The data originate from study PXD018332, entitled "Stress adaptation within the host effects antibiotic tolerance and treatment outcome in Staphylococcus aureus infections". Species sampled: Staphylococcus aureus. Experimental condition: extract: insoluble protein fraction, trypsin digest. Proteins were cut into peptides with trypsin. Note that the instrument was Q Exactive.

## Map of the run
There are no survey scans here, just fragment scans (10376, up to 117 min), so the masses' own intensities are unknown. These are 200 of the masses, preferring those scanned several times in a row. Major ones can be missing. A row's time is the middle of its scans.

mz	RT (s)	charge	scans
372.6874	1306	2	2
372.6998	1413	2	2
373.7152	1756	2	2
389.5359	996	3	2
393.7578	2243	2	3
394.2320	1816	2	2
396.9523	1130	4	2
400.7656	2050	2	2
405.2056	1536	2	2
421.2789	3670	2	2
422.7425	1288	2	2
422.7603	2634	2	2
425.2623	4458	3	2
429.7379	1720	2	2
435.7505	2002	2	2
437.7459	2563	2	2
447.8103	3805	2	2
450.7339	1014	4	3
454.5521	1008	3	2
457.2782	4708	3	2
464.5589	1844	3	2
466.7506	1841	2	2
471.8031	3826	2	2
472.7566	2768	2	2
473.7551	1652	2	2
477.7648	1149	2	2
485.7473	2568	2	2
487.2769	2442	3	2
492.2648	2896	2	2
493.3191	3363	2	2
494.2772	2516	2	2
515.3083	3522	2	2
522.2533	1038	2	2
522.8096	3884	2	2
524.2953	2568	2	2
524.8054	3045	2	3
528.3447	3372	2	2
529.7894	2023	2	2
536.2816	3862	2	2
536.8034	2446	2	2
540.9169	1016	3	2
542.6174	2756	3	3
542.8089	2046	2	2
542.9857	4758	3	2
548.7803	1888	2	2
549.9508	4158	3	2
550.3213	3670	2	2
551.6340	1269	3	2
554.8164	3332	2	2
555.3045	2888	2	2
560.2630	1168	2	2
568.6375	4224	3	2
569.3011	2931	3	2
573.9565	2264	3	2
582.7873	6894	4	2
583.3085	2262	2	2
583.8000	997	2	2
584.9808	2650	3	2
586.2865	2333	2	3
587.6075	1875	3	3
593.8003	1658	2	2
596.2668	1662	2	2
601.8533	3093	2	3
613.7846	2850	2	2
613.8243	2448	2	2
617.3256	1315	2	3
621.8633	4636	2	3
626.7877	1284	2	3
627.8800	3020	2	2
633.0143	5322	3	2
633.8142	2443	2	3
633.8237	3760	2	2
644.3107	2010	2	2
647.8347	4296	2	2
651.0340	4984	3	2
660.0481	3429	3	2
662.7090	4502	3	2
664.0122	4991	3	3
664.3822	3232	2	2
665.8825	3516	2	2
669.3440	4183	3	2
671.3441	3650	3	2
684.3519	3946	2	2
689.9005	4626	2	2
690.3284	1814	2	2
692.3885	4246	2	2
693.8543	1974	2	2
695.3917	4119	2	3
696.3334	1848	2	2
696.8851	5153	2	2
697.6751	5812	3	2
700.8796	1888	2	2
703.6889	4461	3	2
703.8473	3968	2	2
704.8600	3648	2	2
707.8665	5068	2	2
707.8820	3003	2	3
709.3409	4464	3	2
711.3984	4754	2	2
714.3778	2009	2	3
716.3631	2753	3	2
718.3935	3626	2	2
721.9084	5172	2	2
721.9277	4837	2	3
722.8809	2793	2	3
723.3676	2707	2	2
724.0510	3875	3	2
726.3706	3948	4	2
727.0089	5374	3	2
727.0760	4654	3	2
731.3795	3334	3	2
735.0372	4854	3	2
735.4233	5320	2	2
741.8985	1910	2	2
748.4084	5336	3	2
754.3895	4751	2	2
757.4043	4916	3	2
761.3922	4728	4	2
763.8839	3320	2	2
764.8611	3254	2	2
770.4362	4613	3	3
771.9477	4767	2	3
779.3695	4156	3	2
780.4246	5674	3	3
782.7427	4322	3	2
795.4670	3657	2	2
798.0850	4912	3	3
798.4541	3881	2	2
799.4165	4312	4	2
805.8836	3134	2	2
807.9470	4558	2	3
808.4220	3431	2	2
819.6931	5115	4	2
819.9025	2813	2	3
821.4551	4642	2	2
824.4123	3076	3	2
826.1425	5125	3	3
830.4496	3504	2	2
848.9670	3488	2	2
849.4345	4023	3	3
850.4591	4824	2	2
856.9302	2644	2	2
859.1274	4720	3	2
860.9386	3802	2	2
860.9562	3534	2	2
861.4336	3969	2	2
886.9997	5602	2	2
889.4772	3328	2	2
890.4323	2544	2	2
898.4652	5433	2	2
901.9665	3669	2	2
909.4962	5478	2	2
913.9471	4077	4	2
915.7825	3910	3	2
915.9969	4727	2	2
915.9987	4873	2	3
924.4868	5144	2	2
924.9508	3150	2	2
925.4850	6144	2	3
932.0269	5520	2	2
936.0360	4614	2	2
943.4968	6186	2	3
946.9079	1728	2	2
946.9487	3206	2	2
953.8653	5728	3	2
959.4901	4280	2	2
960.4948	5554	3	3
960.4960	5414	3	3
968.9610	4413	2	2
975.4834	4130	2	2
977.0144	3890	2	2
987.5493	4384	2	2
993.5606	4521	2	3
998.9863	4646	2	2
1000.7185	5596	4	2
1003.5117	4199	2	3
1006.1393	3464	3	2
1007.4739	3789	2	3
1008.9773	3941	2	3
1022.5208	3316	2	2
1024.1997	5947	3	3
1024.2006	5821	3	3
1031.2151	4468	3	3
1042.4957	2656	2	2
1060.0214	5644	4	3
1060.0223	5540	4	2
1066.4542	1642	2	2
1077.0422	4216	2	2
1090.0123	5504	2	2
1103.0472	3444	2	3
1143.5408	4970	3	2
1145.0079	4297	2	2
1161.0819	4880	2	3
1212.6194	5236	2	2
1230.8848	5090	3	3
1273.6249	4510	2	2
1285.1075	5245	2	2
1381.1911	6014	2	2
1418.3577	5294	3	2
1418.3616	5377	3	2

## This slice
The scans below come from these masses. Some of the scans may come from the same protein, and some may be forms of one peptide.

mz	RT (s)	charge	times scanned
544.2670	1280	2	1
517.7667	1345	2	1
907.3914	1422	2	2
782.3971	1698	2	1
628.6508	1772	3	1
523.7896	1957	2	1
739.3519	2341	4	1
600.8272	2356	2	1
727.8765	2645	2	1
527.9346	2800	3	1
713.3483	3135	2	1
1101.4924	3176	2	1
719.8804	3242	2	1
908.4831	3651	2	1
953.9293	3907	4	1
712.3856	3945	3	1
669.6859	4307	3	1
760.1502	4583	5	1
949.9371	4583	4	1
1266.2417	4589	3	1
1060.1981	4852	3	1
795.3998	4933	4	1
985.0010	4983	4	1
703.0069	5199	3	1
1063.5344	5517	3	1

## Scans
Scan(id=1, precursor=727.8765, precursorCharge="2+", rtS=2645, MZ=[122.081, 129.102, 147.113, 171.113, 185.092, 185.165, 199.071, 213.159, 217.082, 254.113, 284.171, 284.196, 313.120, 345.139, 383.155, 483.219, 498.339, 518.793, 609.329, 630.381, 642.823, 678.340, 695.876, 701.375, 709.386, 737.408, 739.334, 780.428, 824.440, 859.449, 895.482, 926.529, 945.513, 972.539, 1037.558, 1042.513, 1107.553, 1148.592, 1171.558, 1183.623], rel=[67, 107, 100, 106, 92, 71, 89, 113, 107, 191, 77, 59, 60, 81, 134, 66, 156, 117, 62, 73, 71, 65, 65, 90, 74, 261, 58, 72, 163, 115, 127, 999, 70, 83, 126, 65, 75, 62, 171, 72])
Fragment ions: 147.113: y1 +K, 284.171: y2 +H, 737.408: y6, 824.440: y7 +S, 895.482: y8 +A, 1042.513: y9 +M[Oxidation], 642.823: y11++ +IE, 678.340: y12++ +A, 171.113: b2 +VA, 284.196: b3 +I, 129.102: y1-H2O, 1107.553: y10-CH4SO, 695.876: precursor-CH4SO++
First choice: VAIEM[Oxidation]ASPLGWHK
Reliability: high
Alternative assignments: nothing close
From: Transketolase (tkt, P66962)

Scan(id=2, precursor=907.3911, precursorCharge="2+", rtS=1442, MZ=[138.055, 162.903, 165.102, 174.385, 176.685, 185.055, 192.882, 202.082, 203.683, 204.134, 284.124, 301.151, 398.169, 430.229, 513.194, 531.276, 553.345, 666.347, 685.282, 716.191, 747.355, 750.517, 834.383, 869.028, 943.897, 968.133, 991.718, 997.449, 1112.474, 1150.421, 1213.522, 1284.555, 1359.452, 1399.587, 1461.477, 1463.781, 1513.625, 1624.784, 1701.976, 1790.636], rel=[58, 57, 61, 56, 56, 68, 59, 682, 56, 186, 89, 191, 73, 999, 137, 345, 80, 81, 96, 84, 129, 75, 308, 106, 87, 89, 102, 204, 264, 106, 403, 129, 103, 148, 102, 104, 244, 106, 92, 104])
Fragment ions: 204.134: y2 +GK, 430.229: y4 +PE, 531.276: y5 +T, 747.355: y7 +SE, 834.383: y8 +S, 997.449: y9 +Y, 1112.474: y10 +D, 1213.522: y11 +T, 1284.555: y12 +A, 1399.587: y13 +D, 1513.625: y14 +N, 202.082: b2 +SN, 301.151: b3 +V, 185.055: b2-NH3, 284.124: b3-NH3, 398.169: b4-NH3, 513.194: b5-NH3, 685.282: b7-NH3
First choice: SNVNDATDYSSETPEGK
Reliability: high
Alternative assignments: nothing close
From: Transketolase (tkt, P66962)

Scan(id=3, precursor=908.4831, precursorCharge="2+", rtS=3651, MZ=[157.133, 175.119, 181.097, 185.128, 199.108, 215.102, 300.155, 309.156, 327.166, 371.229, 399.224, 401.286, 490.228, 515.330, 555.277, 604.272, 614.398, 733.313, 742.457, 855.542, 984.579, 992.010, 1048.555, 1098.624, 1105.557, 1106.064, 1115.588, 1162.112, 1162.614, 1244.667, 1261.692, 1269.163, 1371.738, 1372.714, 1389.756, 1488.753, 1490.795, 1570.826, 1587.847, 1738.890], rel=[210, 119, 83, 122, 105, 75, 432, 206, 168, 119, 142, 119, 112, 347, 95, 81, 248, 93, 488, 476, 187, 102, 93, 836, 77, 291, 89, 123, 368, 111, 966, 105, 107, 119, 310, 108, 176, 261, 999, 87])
Fragment ions: 175.119: y1 +R, 401.286: y3 +LI, 515.330: y4 +N, 614.398: y5 +V, 742.457: y6 +Q, 855.542: y7 +L, 984.579: y8 +E, 1098.624: y9 +N, 1261.692: y10 +Y, 1389.756: y11 +Q, 1490.795: y12 +T, 1587.847: y13 +P, 555.277: b5, 1244.667: y10-NH3, 1371.738: y11-H2O, 1372.714: y11-NH3, 1570.826: y13-NH3, 181.097: internal-PT-H2O, 199.108: internal-PT, 309.156: internal-PTQ-H2O, 327.166: internal-PTQ, 490.228: internal-PTQY, 604.272: internal-PTQYN, 733.313: internal-PTQYNE
First choice: IDPTQYNELQVNLIR
Reliability: high
Alternative assignments: nothing close
From: Histidine ammonia-lyase (hutH, P64415)
Further peaks fit a co-eluting peptide: AIDVLDITAAHLSAQSPAVDKVETEK (3+, m/z 907.81): 185.128: b2, 300.155: b3, 399.224: b4, 1115.588: y10, 1488.753: y14, 1738.890: y16

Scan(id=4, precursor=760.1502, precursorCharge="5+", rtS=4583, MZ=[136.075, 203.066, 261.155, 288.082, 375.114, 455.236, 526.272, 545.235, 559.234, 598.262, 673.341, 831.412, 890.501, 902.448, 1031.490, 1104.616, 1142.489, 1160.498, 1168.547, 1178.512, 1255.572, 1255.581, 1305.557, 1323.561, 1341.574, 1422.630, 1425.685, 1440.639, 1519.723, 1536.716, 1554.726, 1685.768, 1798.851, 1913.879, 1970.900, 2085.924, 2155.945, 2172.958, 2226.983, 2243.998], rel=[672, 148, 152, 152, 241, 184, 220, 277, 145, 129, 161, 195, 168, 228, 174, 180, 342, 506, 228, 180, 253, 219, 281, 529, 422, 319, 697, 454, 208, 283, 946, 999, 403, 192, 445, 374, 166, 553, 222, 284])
Fragment ions: 261.155: y2 +NK, 455.236: y4 +GH, 526.272: y5 +A, 673.341: y6 +F, 831.412: y8 +AS, 902.448: y9 +A, 1031.490: y10 +E, 1168.547: y11 +H, 1255.581: y12 +S, 1425.685: y14 +GI, 1554.726: y15 +E, 1685.768: y16 +M, 1798.851: y17 +L, 1913.879: y18 +D, 1970.900: y19 +G, 2085.924: y20 +D, 2172.958: y21 +S, 2243.998: y22 +A, 1178.512: b10, 1341.574: b11 +Y, 1440.639: b12 +V, 2155.945: y21-NH3, 2226.983: y22-NH3, 545.235: b5-H2O, 1160.498: b10-H2O, 1323.561: b11-H2O, 1422.630: b12-H2O, 203.066: internal-SD, 288.082: internal-DGD, 375.114: internal-SDGD, 136.075: immonium Y
First choice: EGYNVVDHYTYVLASDGDLMEGISHEAASFAGHNK
Reliability: high
Alternative assignments: nothing close
From: Transketolase (tkt, P66962)

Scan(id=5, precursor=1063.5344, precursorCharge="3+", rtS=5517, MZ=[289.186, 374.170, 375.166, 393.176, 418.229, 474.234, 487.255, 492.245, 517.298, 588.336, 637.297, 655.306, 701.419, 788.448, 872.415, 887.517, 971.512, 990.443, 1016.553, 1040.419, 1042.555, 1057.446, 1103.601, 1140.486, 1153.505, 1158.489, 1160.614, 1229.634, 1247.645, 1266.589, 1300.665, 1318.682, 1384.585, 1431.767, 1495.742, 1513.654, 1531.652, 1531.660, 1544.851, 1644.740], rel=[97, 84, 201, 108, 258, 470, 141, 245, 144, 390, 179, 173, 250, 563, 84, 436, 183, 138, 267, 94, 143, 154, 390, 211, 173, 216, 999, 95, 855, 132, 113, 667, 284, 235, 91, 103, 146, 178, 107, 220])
Fragment ions: 289.186: y3 +AAK, 418.229: y4 +E, 517.298: y5 +V, 588.336: y6 +A, 701.419: y7 +L, 788.448: y8 +S, 887.517: y9 +V, 1016.553: y10 +E, 1103.601: y11 +S, 1160.614: y12 +G, 1247.645: y13 +S, 1318.682: y14 +A, 1431.767: y15 +L, 1544.851: y16 +L, 393.176: b4, 492.245: b5 +V, 655.306: b6 +Y, 1057.446: b10, 1158.489: b11 +T, 1384.585: b13 +PE, 1531.660: b14 +F, 1644.740: b15 +L, 1229.634: y13-H2O, 1300.665: y14-H2O, 375.166: b4-H2O, 474.234: b5-H2O, 637.297: b6-H2O, 1140.486: b11-H2O, 1513.654: b14-H2O, 374.170: internal-PEF, 487.255: internal-PEFL
First choice: GAYTVYGSEETPEFLLLASGSEVSLAVEAAK
Reliability: high
Alternative assignments: nothing close
From: Transketolase (tkt, P66962)

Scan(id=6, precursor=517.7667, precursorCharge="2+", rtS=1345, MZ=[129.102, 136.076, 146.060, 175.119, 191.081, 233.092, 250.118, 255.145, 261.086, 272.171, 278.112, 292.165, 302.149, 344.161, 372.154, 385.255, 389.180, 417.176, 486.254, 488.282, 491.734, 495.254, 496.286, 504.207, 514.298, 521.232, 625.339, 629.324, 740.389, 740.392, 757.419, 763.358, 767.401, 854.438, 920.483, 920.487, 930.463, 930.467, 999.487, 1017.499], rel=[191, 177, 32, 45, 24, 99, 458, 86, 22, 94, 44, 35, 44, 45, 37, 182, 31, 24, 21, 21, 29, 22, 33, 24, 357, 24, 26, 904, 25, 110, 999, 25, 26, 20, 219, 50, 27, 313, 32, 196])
Fragment ions: 175.119: y1 +R, 272.171: y2 +P, 385.255: y3 +L, 514.298: y4 +E, 629.324: y5 +D, 757.419: y6 +K, 920.483: y7 +Y, 278.112: b2 +NY, 521.232: b4 +KD, 763.358: b6 +EL, 255.145: y2-NH3, 496.286: y4-H2O, 740.392: y6-NH3, 261.086: b2-NH3, 389.180: b3-NH3, 504.207: b4-NH3, 250.118: a2, 292.165: internal-YK, 486.254: internal-KDEL, 136.076: immonium Y
First choice: NYKDELPR
Reliability: high
Alternative assignments: nothing close
From: Transketolase (tkt, P66962)

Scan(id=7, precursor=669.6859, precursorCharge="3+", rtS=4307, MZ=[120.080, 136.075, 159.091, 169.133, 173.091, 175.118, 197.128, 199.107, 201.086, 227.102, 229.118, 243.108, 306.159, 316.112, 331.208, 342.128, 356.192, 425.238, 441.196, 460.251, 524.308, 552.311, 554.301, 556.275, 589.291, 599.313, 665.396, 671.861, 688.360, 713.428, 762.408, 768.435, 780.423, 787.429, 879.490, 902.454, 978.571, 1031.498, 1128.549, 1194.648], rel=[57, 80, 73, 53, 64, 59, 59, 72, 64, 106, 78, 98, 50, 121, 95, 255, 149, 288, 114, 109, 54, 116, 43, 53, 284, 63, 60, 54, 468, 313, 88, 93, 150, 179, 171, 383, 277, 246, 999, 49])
Fragment ions: 175.118: y1 +R, 331.208: y3 +GV, 460.251: y4 +E, 589.291: y5 +E, 688.360: y6 +V, 787.429: y7 +V, 902.454: y8 +D, 1031.498: y9 +E, 1128.549: y10 +P, 243.108: b2 +QN, 356.192: b3 +L, 552.311: b5 +PV, 665.396: b6 +L, 780.423: b7 +D, 879.490: b8 +V, 762.408: b7-H2O, 169.133: internal-PV-CO, 197.128: internal-PV, 199.107: internal-PE-CO, 227.102: internal-PE, 229.118: internal-LD, 316.112: internal-EEG, 342.128: internal-PED, 425.238: internal-PVLD, 441.196: internal-DVPE, 524.308: internal-PVLDV
First choice: QNLPVLDVPEDVVEEGVR
Reliability: high
Alternative assignments: nothing close
From: Transketolase (tkt, P66962)

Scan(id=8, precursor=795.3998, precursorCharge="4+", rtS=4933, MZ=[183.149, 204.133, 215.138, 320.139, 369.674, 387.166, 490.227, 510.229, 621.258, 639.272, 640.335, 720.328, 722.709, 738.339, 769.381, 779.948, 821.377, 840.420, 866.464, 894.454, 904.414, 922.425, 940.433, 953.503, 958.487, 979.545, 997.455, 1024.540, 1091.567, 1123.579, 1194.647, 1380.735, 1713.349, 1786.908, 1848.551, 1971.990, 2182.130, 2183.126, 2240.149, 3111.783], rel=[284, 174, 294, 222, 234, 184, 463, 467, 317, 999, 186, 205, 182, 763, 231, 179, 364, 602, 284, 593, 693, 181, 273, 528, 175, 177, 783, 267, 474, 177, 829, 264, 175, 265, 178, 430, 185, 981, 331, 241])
Fragment ions: 204.133: y2 +GK, 640.335: y6, 769.381: y7 +E, 840.420: y8 +A, 953.503: y9 +L, 1024.540: y10 +A, 1194.647: y12 +GL, 1380.735: y14 +SV, 1786.908: y18, 1971.990: y20 +GQ, 2182.130: y22 +PL, 1091.567: y22++, 510.229: b5, 639.272: b6 +E, 320.139: b6++, 738.339: b7 +V, 369.674: b7++, 940.433: b9 +TT, 997.455: b10 +G, 621.258: b6-H2O, 720.328: b7-H2O, 821.377: b8-H2O, 922.425: b9-H2O, 490.227: b10-H2O++
First choice: HTDGVEVTTGPLGQGFAMSVGLALAEDHLAGK
Reliability: fairly high
Alternative assignments: nothing close
From: Transketolase (tkt, P66962)

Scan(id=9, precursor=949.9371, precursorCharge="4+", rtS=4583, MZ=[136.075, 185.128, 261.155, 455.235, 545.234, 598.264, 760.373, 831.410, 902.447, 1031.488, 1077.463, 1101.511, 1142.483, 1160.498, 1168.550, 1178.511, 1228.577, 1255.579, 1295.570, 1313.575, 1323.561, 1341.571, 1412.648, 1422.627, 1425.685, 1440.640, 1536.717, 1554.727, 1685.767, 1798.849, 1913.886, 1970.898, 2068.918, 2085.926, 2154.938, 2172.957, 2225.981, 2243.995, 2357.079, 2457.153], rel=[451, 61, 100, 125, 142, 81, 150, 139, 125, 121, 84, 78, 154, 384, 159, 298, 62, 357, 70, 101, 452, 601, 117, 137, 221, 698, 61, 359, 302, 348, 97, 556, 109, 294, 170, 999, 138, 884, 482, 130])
Same neutral mass as scan 4, at another charge and at about the same time. Shared peaks include scan 4's y15, y16, y17, y18, y19, y20, y21 and y22.
Fragment ions: 261.155: y2 +NK, 455.235: y4 +GH, 760.373: y7 +SFA, 831.410: y8 +A, 902.447: y9 +A, 1031.488: y10 +E, 1168.550: y11 +H, 1255.579: y12 +S, 1425.685: y14 +GI, 1554.727: y15 +E, 1685.767: y16 +M, 1798.849: y17 +L, 1913.886: y18 +D, 1970.898: y19 +G, 2085.926: y20 +D, 2172.957: y21 +S, 2243.995: y22 +A, 2357.079: y23 +L, 1228.577: y24++ +V, 1077.463: b9, 1178.511: b10 +T, 1341.571: b11 +Y, 1440.640: b12 +V, 2154.938: y21-H2O, 545.234: b5-H2O, 1160.498: b10-H2O, 1323.561: b11-H2O, 1422.627: b12-H2O, 2225.981: b20-NH3, 1313.575: a11, 1412.648: a12, 185.128: internal-LA, 136.075: immonium Y
First choice: EGYNVVDHYTYVLASDGDLMEGISHEAASFAGHNK
Reliability: high
Alternative assignments: nothing close
From: Transketolase (tkt, P66962)

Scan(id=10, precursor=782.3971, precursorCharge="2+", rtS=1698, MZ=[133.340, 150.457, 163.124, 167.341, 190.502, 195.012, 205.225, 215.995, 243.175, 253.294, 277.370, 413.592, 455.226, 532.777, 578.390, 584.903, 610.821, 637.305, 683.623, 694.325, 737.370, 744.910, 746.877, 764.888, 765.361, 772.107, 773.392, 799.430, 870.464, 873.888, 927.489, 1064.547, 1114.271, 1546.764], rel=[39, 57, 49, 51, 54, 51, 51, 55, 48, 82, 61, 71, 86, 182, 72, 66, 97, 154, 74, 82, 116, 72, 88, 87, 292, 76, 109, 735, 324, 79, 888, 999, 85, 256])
Fragment ions: 799.430: y7, 870.464: y8 +A, 927.489: y9 +G, 1064.547: y10 +H, 532.777: y10++, 610.821: y12++ +GV, 746.877: y15++ +GTN, 637.305: b7, 694.325: b8 +G, 765.361: b9 +A, 737.370: a9, 773.392: precursor-H2O++
First choice: AGTNGVHGAPLGEVER
Reliability: fairly high
Alternative assignments: nothing close
From: Transketolase (tkt, P66962)

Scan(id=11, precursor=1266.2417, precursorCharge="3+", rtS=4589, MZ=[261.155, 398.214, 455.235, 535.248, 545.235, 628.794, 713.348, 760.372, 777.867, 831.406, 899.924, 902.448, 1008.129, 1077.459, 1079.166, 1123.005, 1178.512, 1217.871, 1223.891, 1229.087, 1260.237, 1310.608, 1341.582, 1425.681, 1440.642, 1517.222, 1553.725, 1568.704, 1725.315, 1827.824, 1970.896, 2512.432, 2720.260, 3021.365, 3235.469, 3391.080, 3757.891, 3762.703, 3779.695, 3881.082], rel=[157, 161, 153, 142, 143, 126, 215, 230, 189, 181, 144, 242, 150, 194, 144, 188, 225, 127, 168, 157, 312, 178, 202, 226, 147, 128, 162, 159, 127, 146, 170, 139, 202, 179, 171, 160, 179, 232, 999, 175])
The same neutral mass as scan 4, in a different charge state and at about the same time. Recurring here: that scan's b11, b12, y2, y4, y8, y9, y14 and y19.
Fragment ions: 261.155: y2 +NK, 398.214: y3 +H, 455.235: y4 +G, 760.372: y7 +SFA, 831.406: y8 +A, 902.448: y9 +A, 1425.681: y14, 713.348: y14++, 777.867: y15++ +E, 899.924: y17++ +LM, 1970.896: y19 +GD, 2720.260: y26, 1077.459: b9, 1178.512: b10 +T, 1341.582: b11 +Y, 1440.642: b12 +V, 1553.725: b13 +L, 545.235: b5-H2O, 1260.237: precursor-H2O+++
First choice: EGYNVVDHYTYVLASDGDLMEGISHEAASFAGHNK
Reliability: fairly high
Alternative assignments: nothing close
From: Transketolase (tkt, P66962)

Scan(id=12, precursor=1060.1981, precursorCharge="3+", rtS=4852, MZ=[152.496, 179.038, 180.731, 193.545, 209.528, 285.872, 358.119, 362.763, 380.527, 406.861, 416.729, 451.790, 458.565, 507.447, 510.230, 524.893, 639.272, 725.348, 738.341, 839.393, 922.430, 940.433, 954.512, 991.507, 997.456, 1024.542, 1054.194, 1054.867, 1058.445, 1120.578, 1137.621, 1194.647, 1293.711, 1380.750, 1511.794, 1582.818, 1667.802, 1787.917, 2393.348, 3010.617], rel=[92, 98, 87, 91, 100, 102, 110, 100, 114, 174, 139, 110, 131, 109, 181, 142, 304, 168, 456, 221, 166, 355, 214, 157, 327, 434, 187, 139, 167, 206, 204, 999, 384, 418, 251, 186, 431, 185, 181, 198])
Same neutral mass as scan 8, in a different charge state. Shared peaks include that scan's b5, b6, b7, b9, b10, y10, y12 and y14.
Fragment ions: 1024.542: y10, 1137.621: y11 +L, 1194.647: y12 +G, 1293.711: y13 +V, 1380.750: y14 +S, 1511.794: y15 +M, 1582.818: y16 +A, 510.230: b5, 639.272: b6 +E, 738.341: b7 +V, 839.393: b8 +T, 940.433: b9 +T, 997.456: b10 +G, 725.348: b15++, 1667.802: b17 +FA, 922.430: b9-H2O, 1054.194: precursor-H2O+++
First choice: HTDGVEVTTGPLGQGFAMSVGLALAEDHLAGK
Reliability: fairly high
Alternative assignments: nothing close
From: Transketolase (tkt, P66962)

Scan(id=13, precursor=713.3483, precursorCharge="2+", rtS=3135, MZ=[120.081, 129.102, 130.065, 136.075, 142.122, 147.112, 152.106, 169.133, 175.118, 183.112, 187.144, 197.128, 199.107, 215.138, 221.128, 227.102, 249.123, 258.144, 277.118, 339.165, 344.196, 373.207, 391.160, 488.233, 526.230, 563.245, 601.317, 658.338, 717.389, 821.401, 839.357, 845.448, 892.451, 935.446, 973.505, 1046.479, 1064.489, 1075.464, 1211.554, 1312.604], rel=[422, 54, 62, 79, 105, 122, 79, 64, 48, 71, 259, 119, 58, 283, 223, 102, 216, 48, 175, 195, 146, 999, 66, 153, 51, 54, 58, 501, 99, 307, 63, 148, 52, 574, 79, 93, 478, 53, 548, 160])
Fragment ions: 147.112: y1 +K, 373.207: y3 +PE, 488.233: y4 +D, 601.317: y5 +L, 658.338: y6 +G, 821.401: y7 +Y, 935.446: y8 +N, 1064.489: y9 +E, 1211.554: y10 +F, 1312.604: y11 +T, 215.138: b2 +LT, 129.102: y1-H2O, 258.144: y2-H2O, 1046.479: y9-H2O, 197.128: b2-H2O, 344.196: b3-H2O, 187.144: a2, 199.107: internal-PE-CO, 221.128: internal-TF-CO, 227.102: internal-PE, 249.123: internal-TF, 277.118: internal-FE, 391.160: internal-FEN, 120.081: immonium F, 136.075: immonium Y
First choice: LTFENYGLDPEK
Reliability: high
Alternative assignments: nothing close
From: Transketolase (tkt, P66962)

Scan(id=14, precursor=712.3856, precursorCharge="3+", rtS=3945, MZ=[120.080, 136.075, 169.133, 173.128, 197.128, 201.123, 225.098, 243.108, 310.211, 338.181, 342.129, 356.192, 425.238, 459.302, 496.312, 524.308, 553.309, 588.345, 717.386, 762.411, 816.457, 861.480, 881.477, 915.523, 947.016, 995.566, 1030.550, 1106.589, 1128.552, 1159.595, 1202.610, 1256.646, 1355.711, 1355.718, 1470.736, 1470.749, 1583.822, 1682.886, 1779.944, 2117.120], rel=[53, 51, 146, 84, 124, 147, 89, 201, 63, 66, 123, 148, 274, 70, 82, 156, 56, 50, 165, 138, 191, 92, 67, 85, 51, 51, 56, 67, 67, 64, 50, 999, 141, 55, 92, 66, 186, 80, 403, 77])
Compared with scan 7, this peptide measures about 128.10 Da heavier. Shared peaks include that scan's b2 and b3. Moved by the same mass: that scan's y3 to 459.302 (y4 here), y4 to 588.345 (y5 here), y5 to 717.386 (y6 here), y6 to 816.457 (y7 here), y7 to 915.523 (y8 here).
Fragment ions: 459.302: y4, 588.345: y5 +E, 717.386: y6 +E, 816.457: y7 +V, 915.523: y8 +V, 1030.550: y9 +D, 1159.595: y10 +E, 1256.646: y11 +P, 1355.718: y12 +V, 1470.749: y13 +D, 1583.822: y14 +L, 1682.886: y15 +V, 1779.944: y16 +P, 947.016: y17++ +L, 243.108: b2 +QN, 356.192: b3 +L, 881.477: y16-H2O++, 225.098: b2-H2O, 338.181: b3-H2O, 762.411: b7-H2O, 861.480: b8-H2O, 1202.610: b11-H2O, 169.133: internal-PV-CO, 197.128: internal-PV, 310.211: internal-LPV, 342.129: internal-PED, 425.238: internal-PVLD, 524.308: internal-PVLDV
First choice: QNLPVLDVPEDVVEEGVRK
Reliability: high
Alternative assignments: nothing close
From: Transketolase (tkt, P66962)

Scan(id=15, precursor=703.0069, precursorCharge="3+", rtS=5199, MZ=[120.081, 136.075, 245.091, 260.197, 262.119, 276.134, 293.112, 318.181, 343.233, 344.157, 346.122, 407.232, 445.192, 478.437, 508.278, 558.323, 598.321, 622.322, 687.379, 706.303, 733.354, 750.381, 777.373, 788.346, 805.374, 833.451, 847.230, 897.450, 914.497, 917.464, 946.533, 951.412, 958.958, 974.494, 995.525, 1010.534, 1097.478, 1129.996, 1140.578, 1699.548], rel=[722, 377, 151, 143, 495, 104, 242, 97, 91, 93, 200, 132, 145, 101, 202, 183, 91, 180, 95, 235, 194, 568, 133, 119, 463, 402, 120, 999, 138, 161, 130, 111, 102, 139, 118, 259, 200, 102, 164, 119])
Fragment ions: 260.197: y2 +LK, 407.232: y3 +M[Oxidation], 508.278: y4 +T, 622.322: y5 +N, 750.381: y6 +Q, 897.450: y7 +F, 1010.534: y8 +I, 262.119: b2 +FN, 706.303: b6, 805.374: b7 +V, 1097.478: b9 +YE, 343.233: y3-CH4SO, 558.323: y5-CH4SO, 733.354: y6-NH3, 833.451: y7-CH4SO, 946.533: y8-CH4SO, 245.091: b2-NH3, 344.157: b3-NH3, 788.346: b7-NH3, 951.412: b8-NH3, 777.373: a7, 276.134: internal-FQ, 293.112: internal-YE, 346.122: internal-SEE, 445.192: internal-VSEE, 120.081: immonium F, 136.075: immonium Y
First choice: FNVSEEVYEIFQNTM[Oxidation]LK
Reliability: high
Alternative assignments: nothing close
From: Transketolase (tkt, P66962)

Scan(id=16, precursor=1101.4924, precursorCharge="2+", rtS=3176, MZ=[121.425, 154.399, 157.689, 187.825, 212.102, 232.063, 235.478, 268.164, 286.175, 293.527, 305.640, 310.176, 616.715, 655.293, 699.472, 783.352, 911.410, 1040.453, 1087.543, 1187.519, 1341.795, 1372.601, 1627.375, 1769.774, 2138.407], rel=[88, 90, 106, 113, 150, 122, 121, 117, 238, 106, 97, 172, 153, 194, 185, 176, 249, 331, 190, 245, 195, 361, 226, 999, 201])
Fragment ions: 310.176: y2 +YK, 655.293: y5 +SEE, 783.352: y6 +Q, 911.410: y7 +Q, 1040.453: y8 +E, 1187.519: y9 +F, 1372.601: y11 +NA, 1769.774: y14 +PNW, 286.175: b3 +VVS, 268.164: b3-H2O, 212.102: internal-PN
First choice: VVSM[Oxidation]PNWNAFEQQSEEYK
Reliability: high
Alternative assignments: nothing close
From: Transketolase (tkt, P66962)

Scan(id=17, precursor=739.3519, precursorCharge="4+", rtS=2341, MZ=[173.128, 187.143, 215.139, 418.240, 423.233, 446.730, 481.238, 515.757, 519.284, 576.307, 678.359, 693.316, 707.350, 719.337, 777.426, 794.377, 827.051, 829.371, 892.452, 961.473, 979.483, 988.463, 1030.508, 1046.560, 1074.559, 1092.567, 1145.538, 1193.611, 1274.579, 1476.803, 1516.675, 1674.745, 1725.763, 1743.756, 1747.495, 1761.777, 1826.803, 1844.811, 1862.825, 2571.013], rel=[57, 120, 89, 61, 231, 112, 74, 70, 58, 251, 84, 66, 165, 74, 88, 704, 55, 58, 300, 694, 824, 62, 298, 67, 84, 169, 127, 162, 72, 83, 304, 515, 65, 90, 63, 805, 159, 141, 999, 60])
Fragment ions: 418.240: y4, 519.284: y5 +T, 576.307: y6 +G, 707.350: y7 +M, 794.377: y8 +S, 1030.508: y10 +HV, 515.757: y10++, 1145.538: y11 +D, 1274.579: y12 +E, 1516.675: y14 +NQ, 1674.745: y16 +SA, 1761.777: y17 +S, 1862.825: y18 +T, 988.463: y19++ +I, 215.139: b2 +TL, 423.233: b4 +AH, 678.359: b7 +PAS, 777.426: b8 +V, 892.452: b9 +D, 446.730: b9++, 979.483: b10 +S, 1092.567: b11 +I, 1193.611: b12 +T, 693.316: y13-NH3++, 829.371: y16-NH3++, 1743.756: y17-H2O, 1844.811: y18-H2O, 961.473: b10-H2O, 481.238: b10-H2O++, 1074.559: b11-H2O, 187.143: a2
First choice: TLAHPASVDSITSSANQEDHVSMGTTAAR
Reliability: high
Alternative assignments: nothing close
From: Histidine ammonia-lyase (hutH, P64415)

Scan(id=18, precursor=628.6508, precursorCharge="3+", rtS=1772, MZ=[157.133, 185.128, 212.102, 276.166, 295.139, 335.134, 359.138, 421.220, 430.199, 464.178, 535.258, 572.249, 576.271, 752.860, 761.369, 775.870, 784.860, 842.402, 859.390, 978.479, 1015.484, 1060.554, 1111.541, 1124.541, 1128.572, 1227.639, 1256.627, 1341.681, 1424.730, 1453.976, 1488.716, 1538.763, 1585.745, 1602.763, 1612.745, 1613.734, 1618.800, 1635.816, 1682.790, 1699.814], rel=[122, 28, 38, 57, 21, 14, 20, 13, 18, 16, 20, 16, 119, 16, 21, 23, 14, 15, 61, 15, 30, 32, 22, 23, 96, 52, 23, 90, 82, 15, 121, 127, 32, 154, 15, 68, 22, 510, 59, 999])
Fragment ions: 276.166: y2 +TR, 576.271: y5 +GNE, 859.390: y8 +PAD, 430.199: y8++, 1015.484: y9 +R, 1128.572: y10 +I, 1227.639: y11 +V, 1341.681: y12 +N, 1488.716: y13 +M[Oxidation], 1602.763: y14 +N, 1699.814: y15 +P, 185.128: b2 +AI, 1111.541: y10-NH3, 1538.763: y14-CH4SO, 1585.745: y14-NH3, 1635.816: y15-CH4SO, 1682.790: y15-NH3, 157.133: a2, 212.102: internal-PN, 359.138: internal-PNM[Oxidation], 572.249: internal-PNM[Oxidation]NV
First choice: AIPNM[Oxidation]NVIRPADGNETR
Reliability: high
Alternative assignments: nothing close
From: Transketolase (tkt, P66962)

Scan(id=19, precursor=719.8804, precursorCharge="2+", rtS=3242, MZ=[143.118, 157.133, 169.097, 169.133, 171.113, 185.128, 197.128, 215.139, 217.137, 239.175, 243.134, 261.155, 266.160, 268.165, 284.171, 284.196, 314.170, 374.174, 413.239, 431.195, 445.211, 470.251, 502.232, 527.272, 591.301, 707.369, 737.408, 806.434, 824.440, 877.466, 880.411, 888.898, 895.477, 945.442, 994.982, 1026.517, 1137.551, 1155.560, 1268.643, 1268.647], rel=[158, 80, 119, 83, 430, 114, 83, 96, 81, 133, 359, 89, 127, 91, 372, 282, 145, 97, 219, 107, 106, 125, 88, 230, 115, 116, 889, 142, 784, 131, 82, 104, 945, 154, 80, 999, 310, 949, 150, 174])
Against scan 1, this peptide measures about 15.99 Da lighter. Shared peaks include scan 1's b2, b3, y2, y6, y7 and y8. Shifted by that mass: scan 1's y9 to 1026.517.
Fragment ions: 284.171: y2 +HK, 470.251: y3 +W, 527.272: y4 +G, 737.408: y6 +PL, 824.440: y7 +S, 895.477: y8 +A, 1026.517: y9 +M, 1155.560: y10 +E, 1268.647: y11 +I, 171.113: b2 +VA, 284.196: b3 +I, 413.239: b4 +E, 266.160: y2-H2O, 806.434: y7-H2O, 877.466: y8-H2O, 1137.551: y10-H2O, 143.118: a2, 157.133: internal-AI-CO, 185.128: internal-AI, 215.139: internal-IE-CO, 243.134: internal-IE, 268.165: internal-PLG, 314.170: internal-AIE, 374.174: internal-IEM, 445.211: internal-AIEM, 591.301: internal-PLGWH
First choice: VAIEMASPLGWHK
Reliability: high
Alternative assignments: nothing close
From: Transketolase (tkt, P66962)

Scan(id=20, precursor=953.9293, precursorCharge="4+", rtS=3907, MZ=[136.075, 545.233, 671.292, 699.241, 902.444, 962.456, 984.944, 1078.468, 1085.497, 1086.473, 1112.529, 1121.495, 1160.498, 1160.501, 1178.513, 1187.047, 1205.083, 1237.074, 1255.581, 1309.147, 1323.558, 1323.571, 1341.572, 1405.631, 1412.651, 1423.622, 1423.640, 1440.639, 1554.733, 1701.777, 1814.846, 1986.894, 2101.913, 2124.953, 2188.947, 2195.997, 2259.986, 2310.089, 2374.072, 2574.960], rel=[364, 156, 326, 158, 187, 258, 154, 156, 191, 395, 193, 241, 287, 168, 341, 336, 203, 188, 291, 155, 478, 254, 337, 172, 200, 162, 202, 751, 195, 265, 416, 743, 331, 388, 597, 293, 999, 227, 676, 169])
Relative to scan 9, the neutral mass is about 15.97 Da heavier. The peaks in common include scan 9's b10, b11, b12, y9, y12 and y15. Shifted by that mass: scan 9's y17 to 1814.846, y19 to 1986.894, y20 to 2101.913, y21 to 2188.947, y22 to 2259.986.
Fragment ions: 902.444: y9, 1255.581: y12 +SHE, 1554.733: y15 +EGI, 1701.777: y16 +M[Oxidation], 1814.846: y17 +L, 1986.894: y19 +GD, 2101.913: y20 +D, 2188.947: y21 +S, 2259.986: y22 +A, 1187.047: y23++ +L, 1178.513: b10, 1341.572: b11 +Y, 671.292: b11++, 1440.639: b12 +V, 984.944: y19-H2O++, 2124.953: y21-CH4SO, 1086.473: y21-NH3++, 2195.997: y22-CH4SO, 545.233: b5-H2O, 1160.501: b10-H2O, 1323.558: b11-H2O, 1423.622: b12-NH3, 1121.495: b20-NH3++, 1412.651: a12, 136.075: immonium Y
First choice: EGYNVVDHYTYVLASDGDLM[Oxidation]EGISHEAASFAGHNK
Reliability: fairly high
Alternative assignments: nothing close
From: Transketolase (tkt, P66962)

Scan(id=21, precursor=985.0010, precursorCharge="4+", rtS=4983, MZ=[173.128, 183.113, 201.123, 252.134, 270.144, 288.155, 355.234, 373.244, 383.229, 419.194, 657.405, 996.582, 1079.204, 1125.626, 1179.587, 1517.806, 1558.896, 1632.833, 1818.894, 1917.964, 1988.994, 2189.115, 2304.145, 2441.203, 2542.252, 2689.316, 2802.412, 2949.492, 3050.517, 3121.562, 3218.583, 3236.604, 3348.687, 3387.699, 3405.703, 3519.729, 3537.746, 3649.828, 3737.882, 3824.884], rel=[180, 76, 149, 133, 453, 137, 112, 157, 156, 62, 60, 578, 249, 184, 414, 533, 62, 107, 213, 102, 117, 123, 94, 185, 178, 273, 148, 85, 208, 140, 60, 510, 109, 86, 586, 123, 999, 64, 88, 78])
Fragment ions: 657.405: y6, 996.582: y9 +PIE, 1125.626: y10 +E, 1517.806: y14, 1632.833: y15 +D, 1818.894: y17 +GE, 1917.964: y18 +V, 1988.994: y19 +A, 2189.115: y21 +SI, 2304.145: y22 +D, 2441.203: y23 +H, 2542.252: y24 +T, 2689.316: y25 +F, 2802.412: y26 +I, 2949.492: y27 +F, 3050.517: y28 +T, 3121.562: y29 +A, 1079.204: y30+++ +N, 3348.687: y31 +L, 3405.703: y32 +G, 1179.587: y33+++ +M, 201.123: b2 +LS, 288.155: b3 +S, 3218.583: y30-NH3, 3387.699: y32-H2O, 3519.729: y33-NH3, 183.113: b2-H2O, 270.144: b3-H2O, 383.229: b4-H2O, 173.128: a2, 355.234: internal-LAGL, 419.194: internal-SSIM
First choice: LSSIMGLNATFIFTHDSIAVGEDGPTHEPIEQLAGLR
Reliability: high
Alternative assignments: nothing close
From: Transketolase (tkt, P66962)

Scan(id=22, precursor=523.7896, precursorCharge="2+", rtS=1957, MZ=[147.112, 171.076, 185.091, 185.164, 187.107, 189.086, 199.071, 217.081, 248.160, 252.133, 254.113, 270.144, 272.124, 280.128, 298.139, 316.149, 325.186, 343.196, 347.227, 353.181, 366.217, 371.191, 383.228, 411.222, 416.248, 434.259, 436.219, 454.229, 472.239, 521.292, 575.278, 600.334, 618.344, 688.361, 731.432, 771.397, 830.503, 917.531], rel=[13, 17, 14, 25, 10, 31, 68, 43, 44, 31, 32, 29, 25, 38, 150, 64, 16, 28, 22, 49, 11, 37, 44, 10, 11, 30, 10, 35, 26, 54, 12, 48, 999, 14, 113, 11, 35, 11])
Fragment ions: 147.112: y1 +K, 248.160: y2 +T, 347.227: y3 +V, 434.259: y4 +S, 521.292: y5 +S, 618.344: y6 +P, 731.432: y7 +I, 366.217: y7++, 830.503: y8 +V, 917.531: y9 +S, 217.081: b2 +ES, 316.149: b3 +V, 416.248: y4-H2O, 600.334: y6-H2O, 199.071: b2-H2O, 298.139: b3-H2O, 411.222: b4-H2O, 189.086: a2, 185.091: internal-PS, 187.107: internal-SV, 254.113: internal-PSS-H2O, 272.124: internal-PSS, 371.191: internal-PSSV, 472.239: internal-PSSVT
First choice: ESVIPSSVTK
Reliability: high
Alternative assignments: nothing close
From: Transketolase (tkt, P66962)

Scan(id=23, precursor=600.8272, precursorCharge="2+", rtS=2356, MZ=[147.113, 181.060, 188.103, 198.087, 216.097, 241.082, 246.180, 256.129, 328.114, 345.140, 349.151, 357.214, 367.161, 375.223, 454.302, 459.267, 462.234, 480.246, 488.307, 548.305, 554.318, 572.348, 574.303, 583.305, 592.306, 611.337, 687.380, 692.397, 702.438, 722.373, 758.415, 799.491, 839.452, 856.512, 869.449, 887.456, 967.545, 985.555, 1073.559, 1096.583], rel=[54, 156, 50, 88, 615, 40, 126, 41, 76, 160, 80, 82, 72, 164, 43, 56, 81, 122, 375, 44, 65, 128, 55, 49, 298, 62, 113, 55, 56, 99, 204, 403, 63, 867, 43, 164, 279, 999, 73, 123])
Fragment ions: 147.113: y1 +K, 246.180: y2 +V, 375.223: y3 +E, 488.307: y4 +I, 702.438: y6 +TI, 799.491: y7 +P, 856.512: y8 +G, 985.555: y9 +E, 216.097: b2 +SQ, 345.140: b3 +E, 357.214: y3-H2O, 967.545: y9-H2O, 1096.583: y10-NH3, 548.305: y10-H2O++, 198.087: b2-H2O, 328.114: b3-NH3, 188.103: a2, 592.306: precursor-NH3++, 256.129: internal-GPT, 554.318: internal-PTIIE
First choice: SQEGPTIIEVK
Reliability: high
Alternative assignments: nothing close
From: Transketolase (tkt, P66962)

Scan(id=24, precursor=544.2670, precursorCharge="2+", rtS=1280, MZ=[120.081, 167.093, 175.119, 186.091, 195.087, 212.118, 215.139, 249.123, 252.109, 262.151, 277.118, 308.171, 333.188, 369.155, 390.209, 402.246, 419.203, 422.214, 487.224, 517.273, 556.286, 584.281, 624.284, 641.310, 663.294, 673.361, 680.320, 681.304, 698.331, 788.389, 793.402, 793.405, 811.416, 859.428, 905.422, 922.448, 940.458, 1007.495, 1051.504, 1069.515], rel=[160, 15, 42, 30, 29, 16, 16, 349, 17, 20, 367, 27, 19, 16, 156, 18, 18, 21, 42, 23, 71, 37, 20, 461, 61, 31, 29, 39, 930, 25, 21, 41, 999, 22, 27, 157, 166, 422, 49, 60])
Fragment ions: 175.119: y1 +R, 262.151: y2 +S, 333.188: y3 +A, 641.310: y6 +HNG, 811.416: y8 +LG, 940.458: y9 +E, 277.118: b2 +FE, 584.281: b5 +LGH, 698.331: b6 +N, 487.224: y5-NH3, 624.284: y6-NH3, 793.405: y8-H2O, 922.448: y9-H2O, 680.320: b6-H2O, 681.304: b6-NH3, 249.123: a2, 556.286: a5, 167.093: internal-GH-CO, 195.087: internal-GH, 252.109: internal-HN, 308.171: internal-LGH, 422.214: internal-LGHN, 120.081: immonium F
First choice: FELGHNGASR
Reliability: high
Alternative assignments: nothing close
From: Transketolase (tkt, P66962)

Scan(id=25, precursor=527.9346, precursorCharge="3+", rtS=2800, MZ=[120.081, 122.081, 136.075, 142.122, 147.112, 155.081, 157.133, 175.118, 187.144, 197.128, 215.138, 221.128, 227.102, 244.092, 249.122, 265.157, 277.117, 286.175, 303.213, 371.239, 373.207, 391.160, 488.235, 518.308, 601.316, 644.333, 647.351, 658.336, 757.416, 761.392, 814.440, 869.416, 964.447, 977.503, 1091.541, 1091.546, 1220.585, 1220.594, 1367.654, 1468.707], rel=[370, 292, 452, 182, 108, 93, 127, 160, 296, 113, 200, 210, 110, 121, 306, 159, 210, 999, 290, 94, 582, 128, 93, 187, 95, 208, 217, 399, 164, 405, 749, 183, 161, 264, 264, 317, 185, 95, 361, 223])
Relative to scan 13, this peptide measures about 156.10 Da heavier. Recurring here: that scan's b2. Moved by the same mass: scan 13's y1 to 303.213 (y2 here), y4 to 644.333 (y5 here), y5 to 757.416 (y6 here), y6 to 814.440 (y7 here), y7 to 977.503 (y8 here).
Fragment ions: 175.118: y1 +R, 303.213: y2 +K, 265.157: y4++ +PE, 644.333: y5 +D, 757.416: y6 +L, 814.440: y7 +G, 977.503: y8 +Y, 1091.546: y9 +N, 1220.594: y10 +E, 1367.654: y11 +F, 1468.707: y12 +T, 215.138: b2 +LT, 197.128: b2-H2O, 187.144: a2, 221.128: internal-TF-CO, 227.102: internal-PE, 244.092: internal-EN, 249.122: internal-TF, 277.117: internal-FE, 391.160: internal-FEN, 120.081: immonium F, 136.075: immonium Y
First choice: LTFENYGLDPEKR
Reliability: high
Alternative assignments: nothing close
From: Transketolase (tkt, P66962)

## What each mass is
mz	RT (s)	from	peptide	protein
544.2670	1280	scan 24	FELGHNGASR	tkt
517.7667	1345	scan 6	NYKDELPR	tkt
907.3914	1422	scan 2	SNVNDATDYSSETPEGK	tkt
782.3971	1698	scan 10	AGTNGVHGAPLGEVER	tkt
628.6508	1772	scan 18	AIPNM[Oxidation]NVIRPADGNETR	tkt
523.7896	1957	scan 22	ESVIPSSVTK	tkt
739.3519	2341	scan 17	TLAHPASVDSITSSANQEDHVSMGTTAAR	hutH
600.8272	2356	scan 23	SQEGPTIIEVK	tkt
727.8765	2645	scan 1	VAIEM[Oxidation]ASPLGWHK	tkt
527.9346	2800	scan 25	LTFENYGLDPEKR	tkt
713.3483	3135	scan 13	LTFENYGLDPEK	tkt
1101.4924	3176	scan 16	VVSM[Oxidation]PNWNAFEQQSEEYK	tkt
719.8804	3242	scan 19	VAIEMASPLGWHK	tkt
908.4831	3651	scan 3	IDPTQYNELQVNLIR	hutH
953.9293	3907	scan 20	EGYNVVDHYTYVLASDGDLM[Oxidation]EGISHEAASFAGHNK	tkt
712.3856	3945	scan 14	QNLPVLDVPEDVVEEGVRK	tkt
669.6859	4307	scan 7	QNLPVLDVPEDVVEEGVR	tkt
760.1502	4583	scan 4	EGYNVVDHYTYVLASDGDLMEGISHEAASFAGHNK	tkt
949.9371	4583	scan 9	EGYNVVDHYTYVLASDGDLMEGISHEAASFAGHNK	tkt
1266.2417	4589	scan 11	EGYNVVDHYTYVLASDGDLMEGISHEAASFAGHNK	tkt
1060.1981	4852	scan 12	HTDGVEVTTGPLGQGFAMSVGLALAEDHLAGK	tkt
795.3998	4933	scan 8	HTDGVEVTTGPLGQGFAMSVGLALAEDHLAGK	tkt
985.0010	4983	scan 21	LSSIMGLNATFIFTHDSIAVGEDGPTHEPIEQLAGLR	tkt
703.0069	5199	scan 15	FNVSEEVYEIFQNTM[Oxidation]LK	tkt
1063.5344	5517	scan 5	GAYTVYGSEETPEFLLLASGSEVSLAVEAAK	tkt

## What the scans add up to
- Scans 1, 2, 4, 5, 6, 7, 8, 9, 10, 11, 12, 13, 14, 15, 16, 18, 19, 20, 21, 22, 23, 24 and 25: 18 peptides of Transketolase (tkt, P66962). These scans cover residues 106-137, 141-175, 234-244, 255-270, 272-301, 339-356, 386-402, 446-499, 520-569, 580-607 and 609-621 of its 662 residues.
- Scans 3 and 17: 2 peptides of Histidine ammonia-lyase (hutH, P64415). These scans cover residues 67-81 and 398-426 of its 504 residues.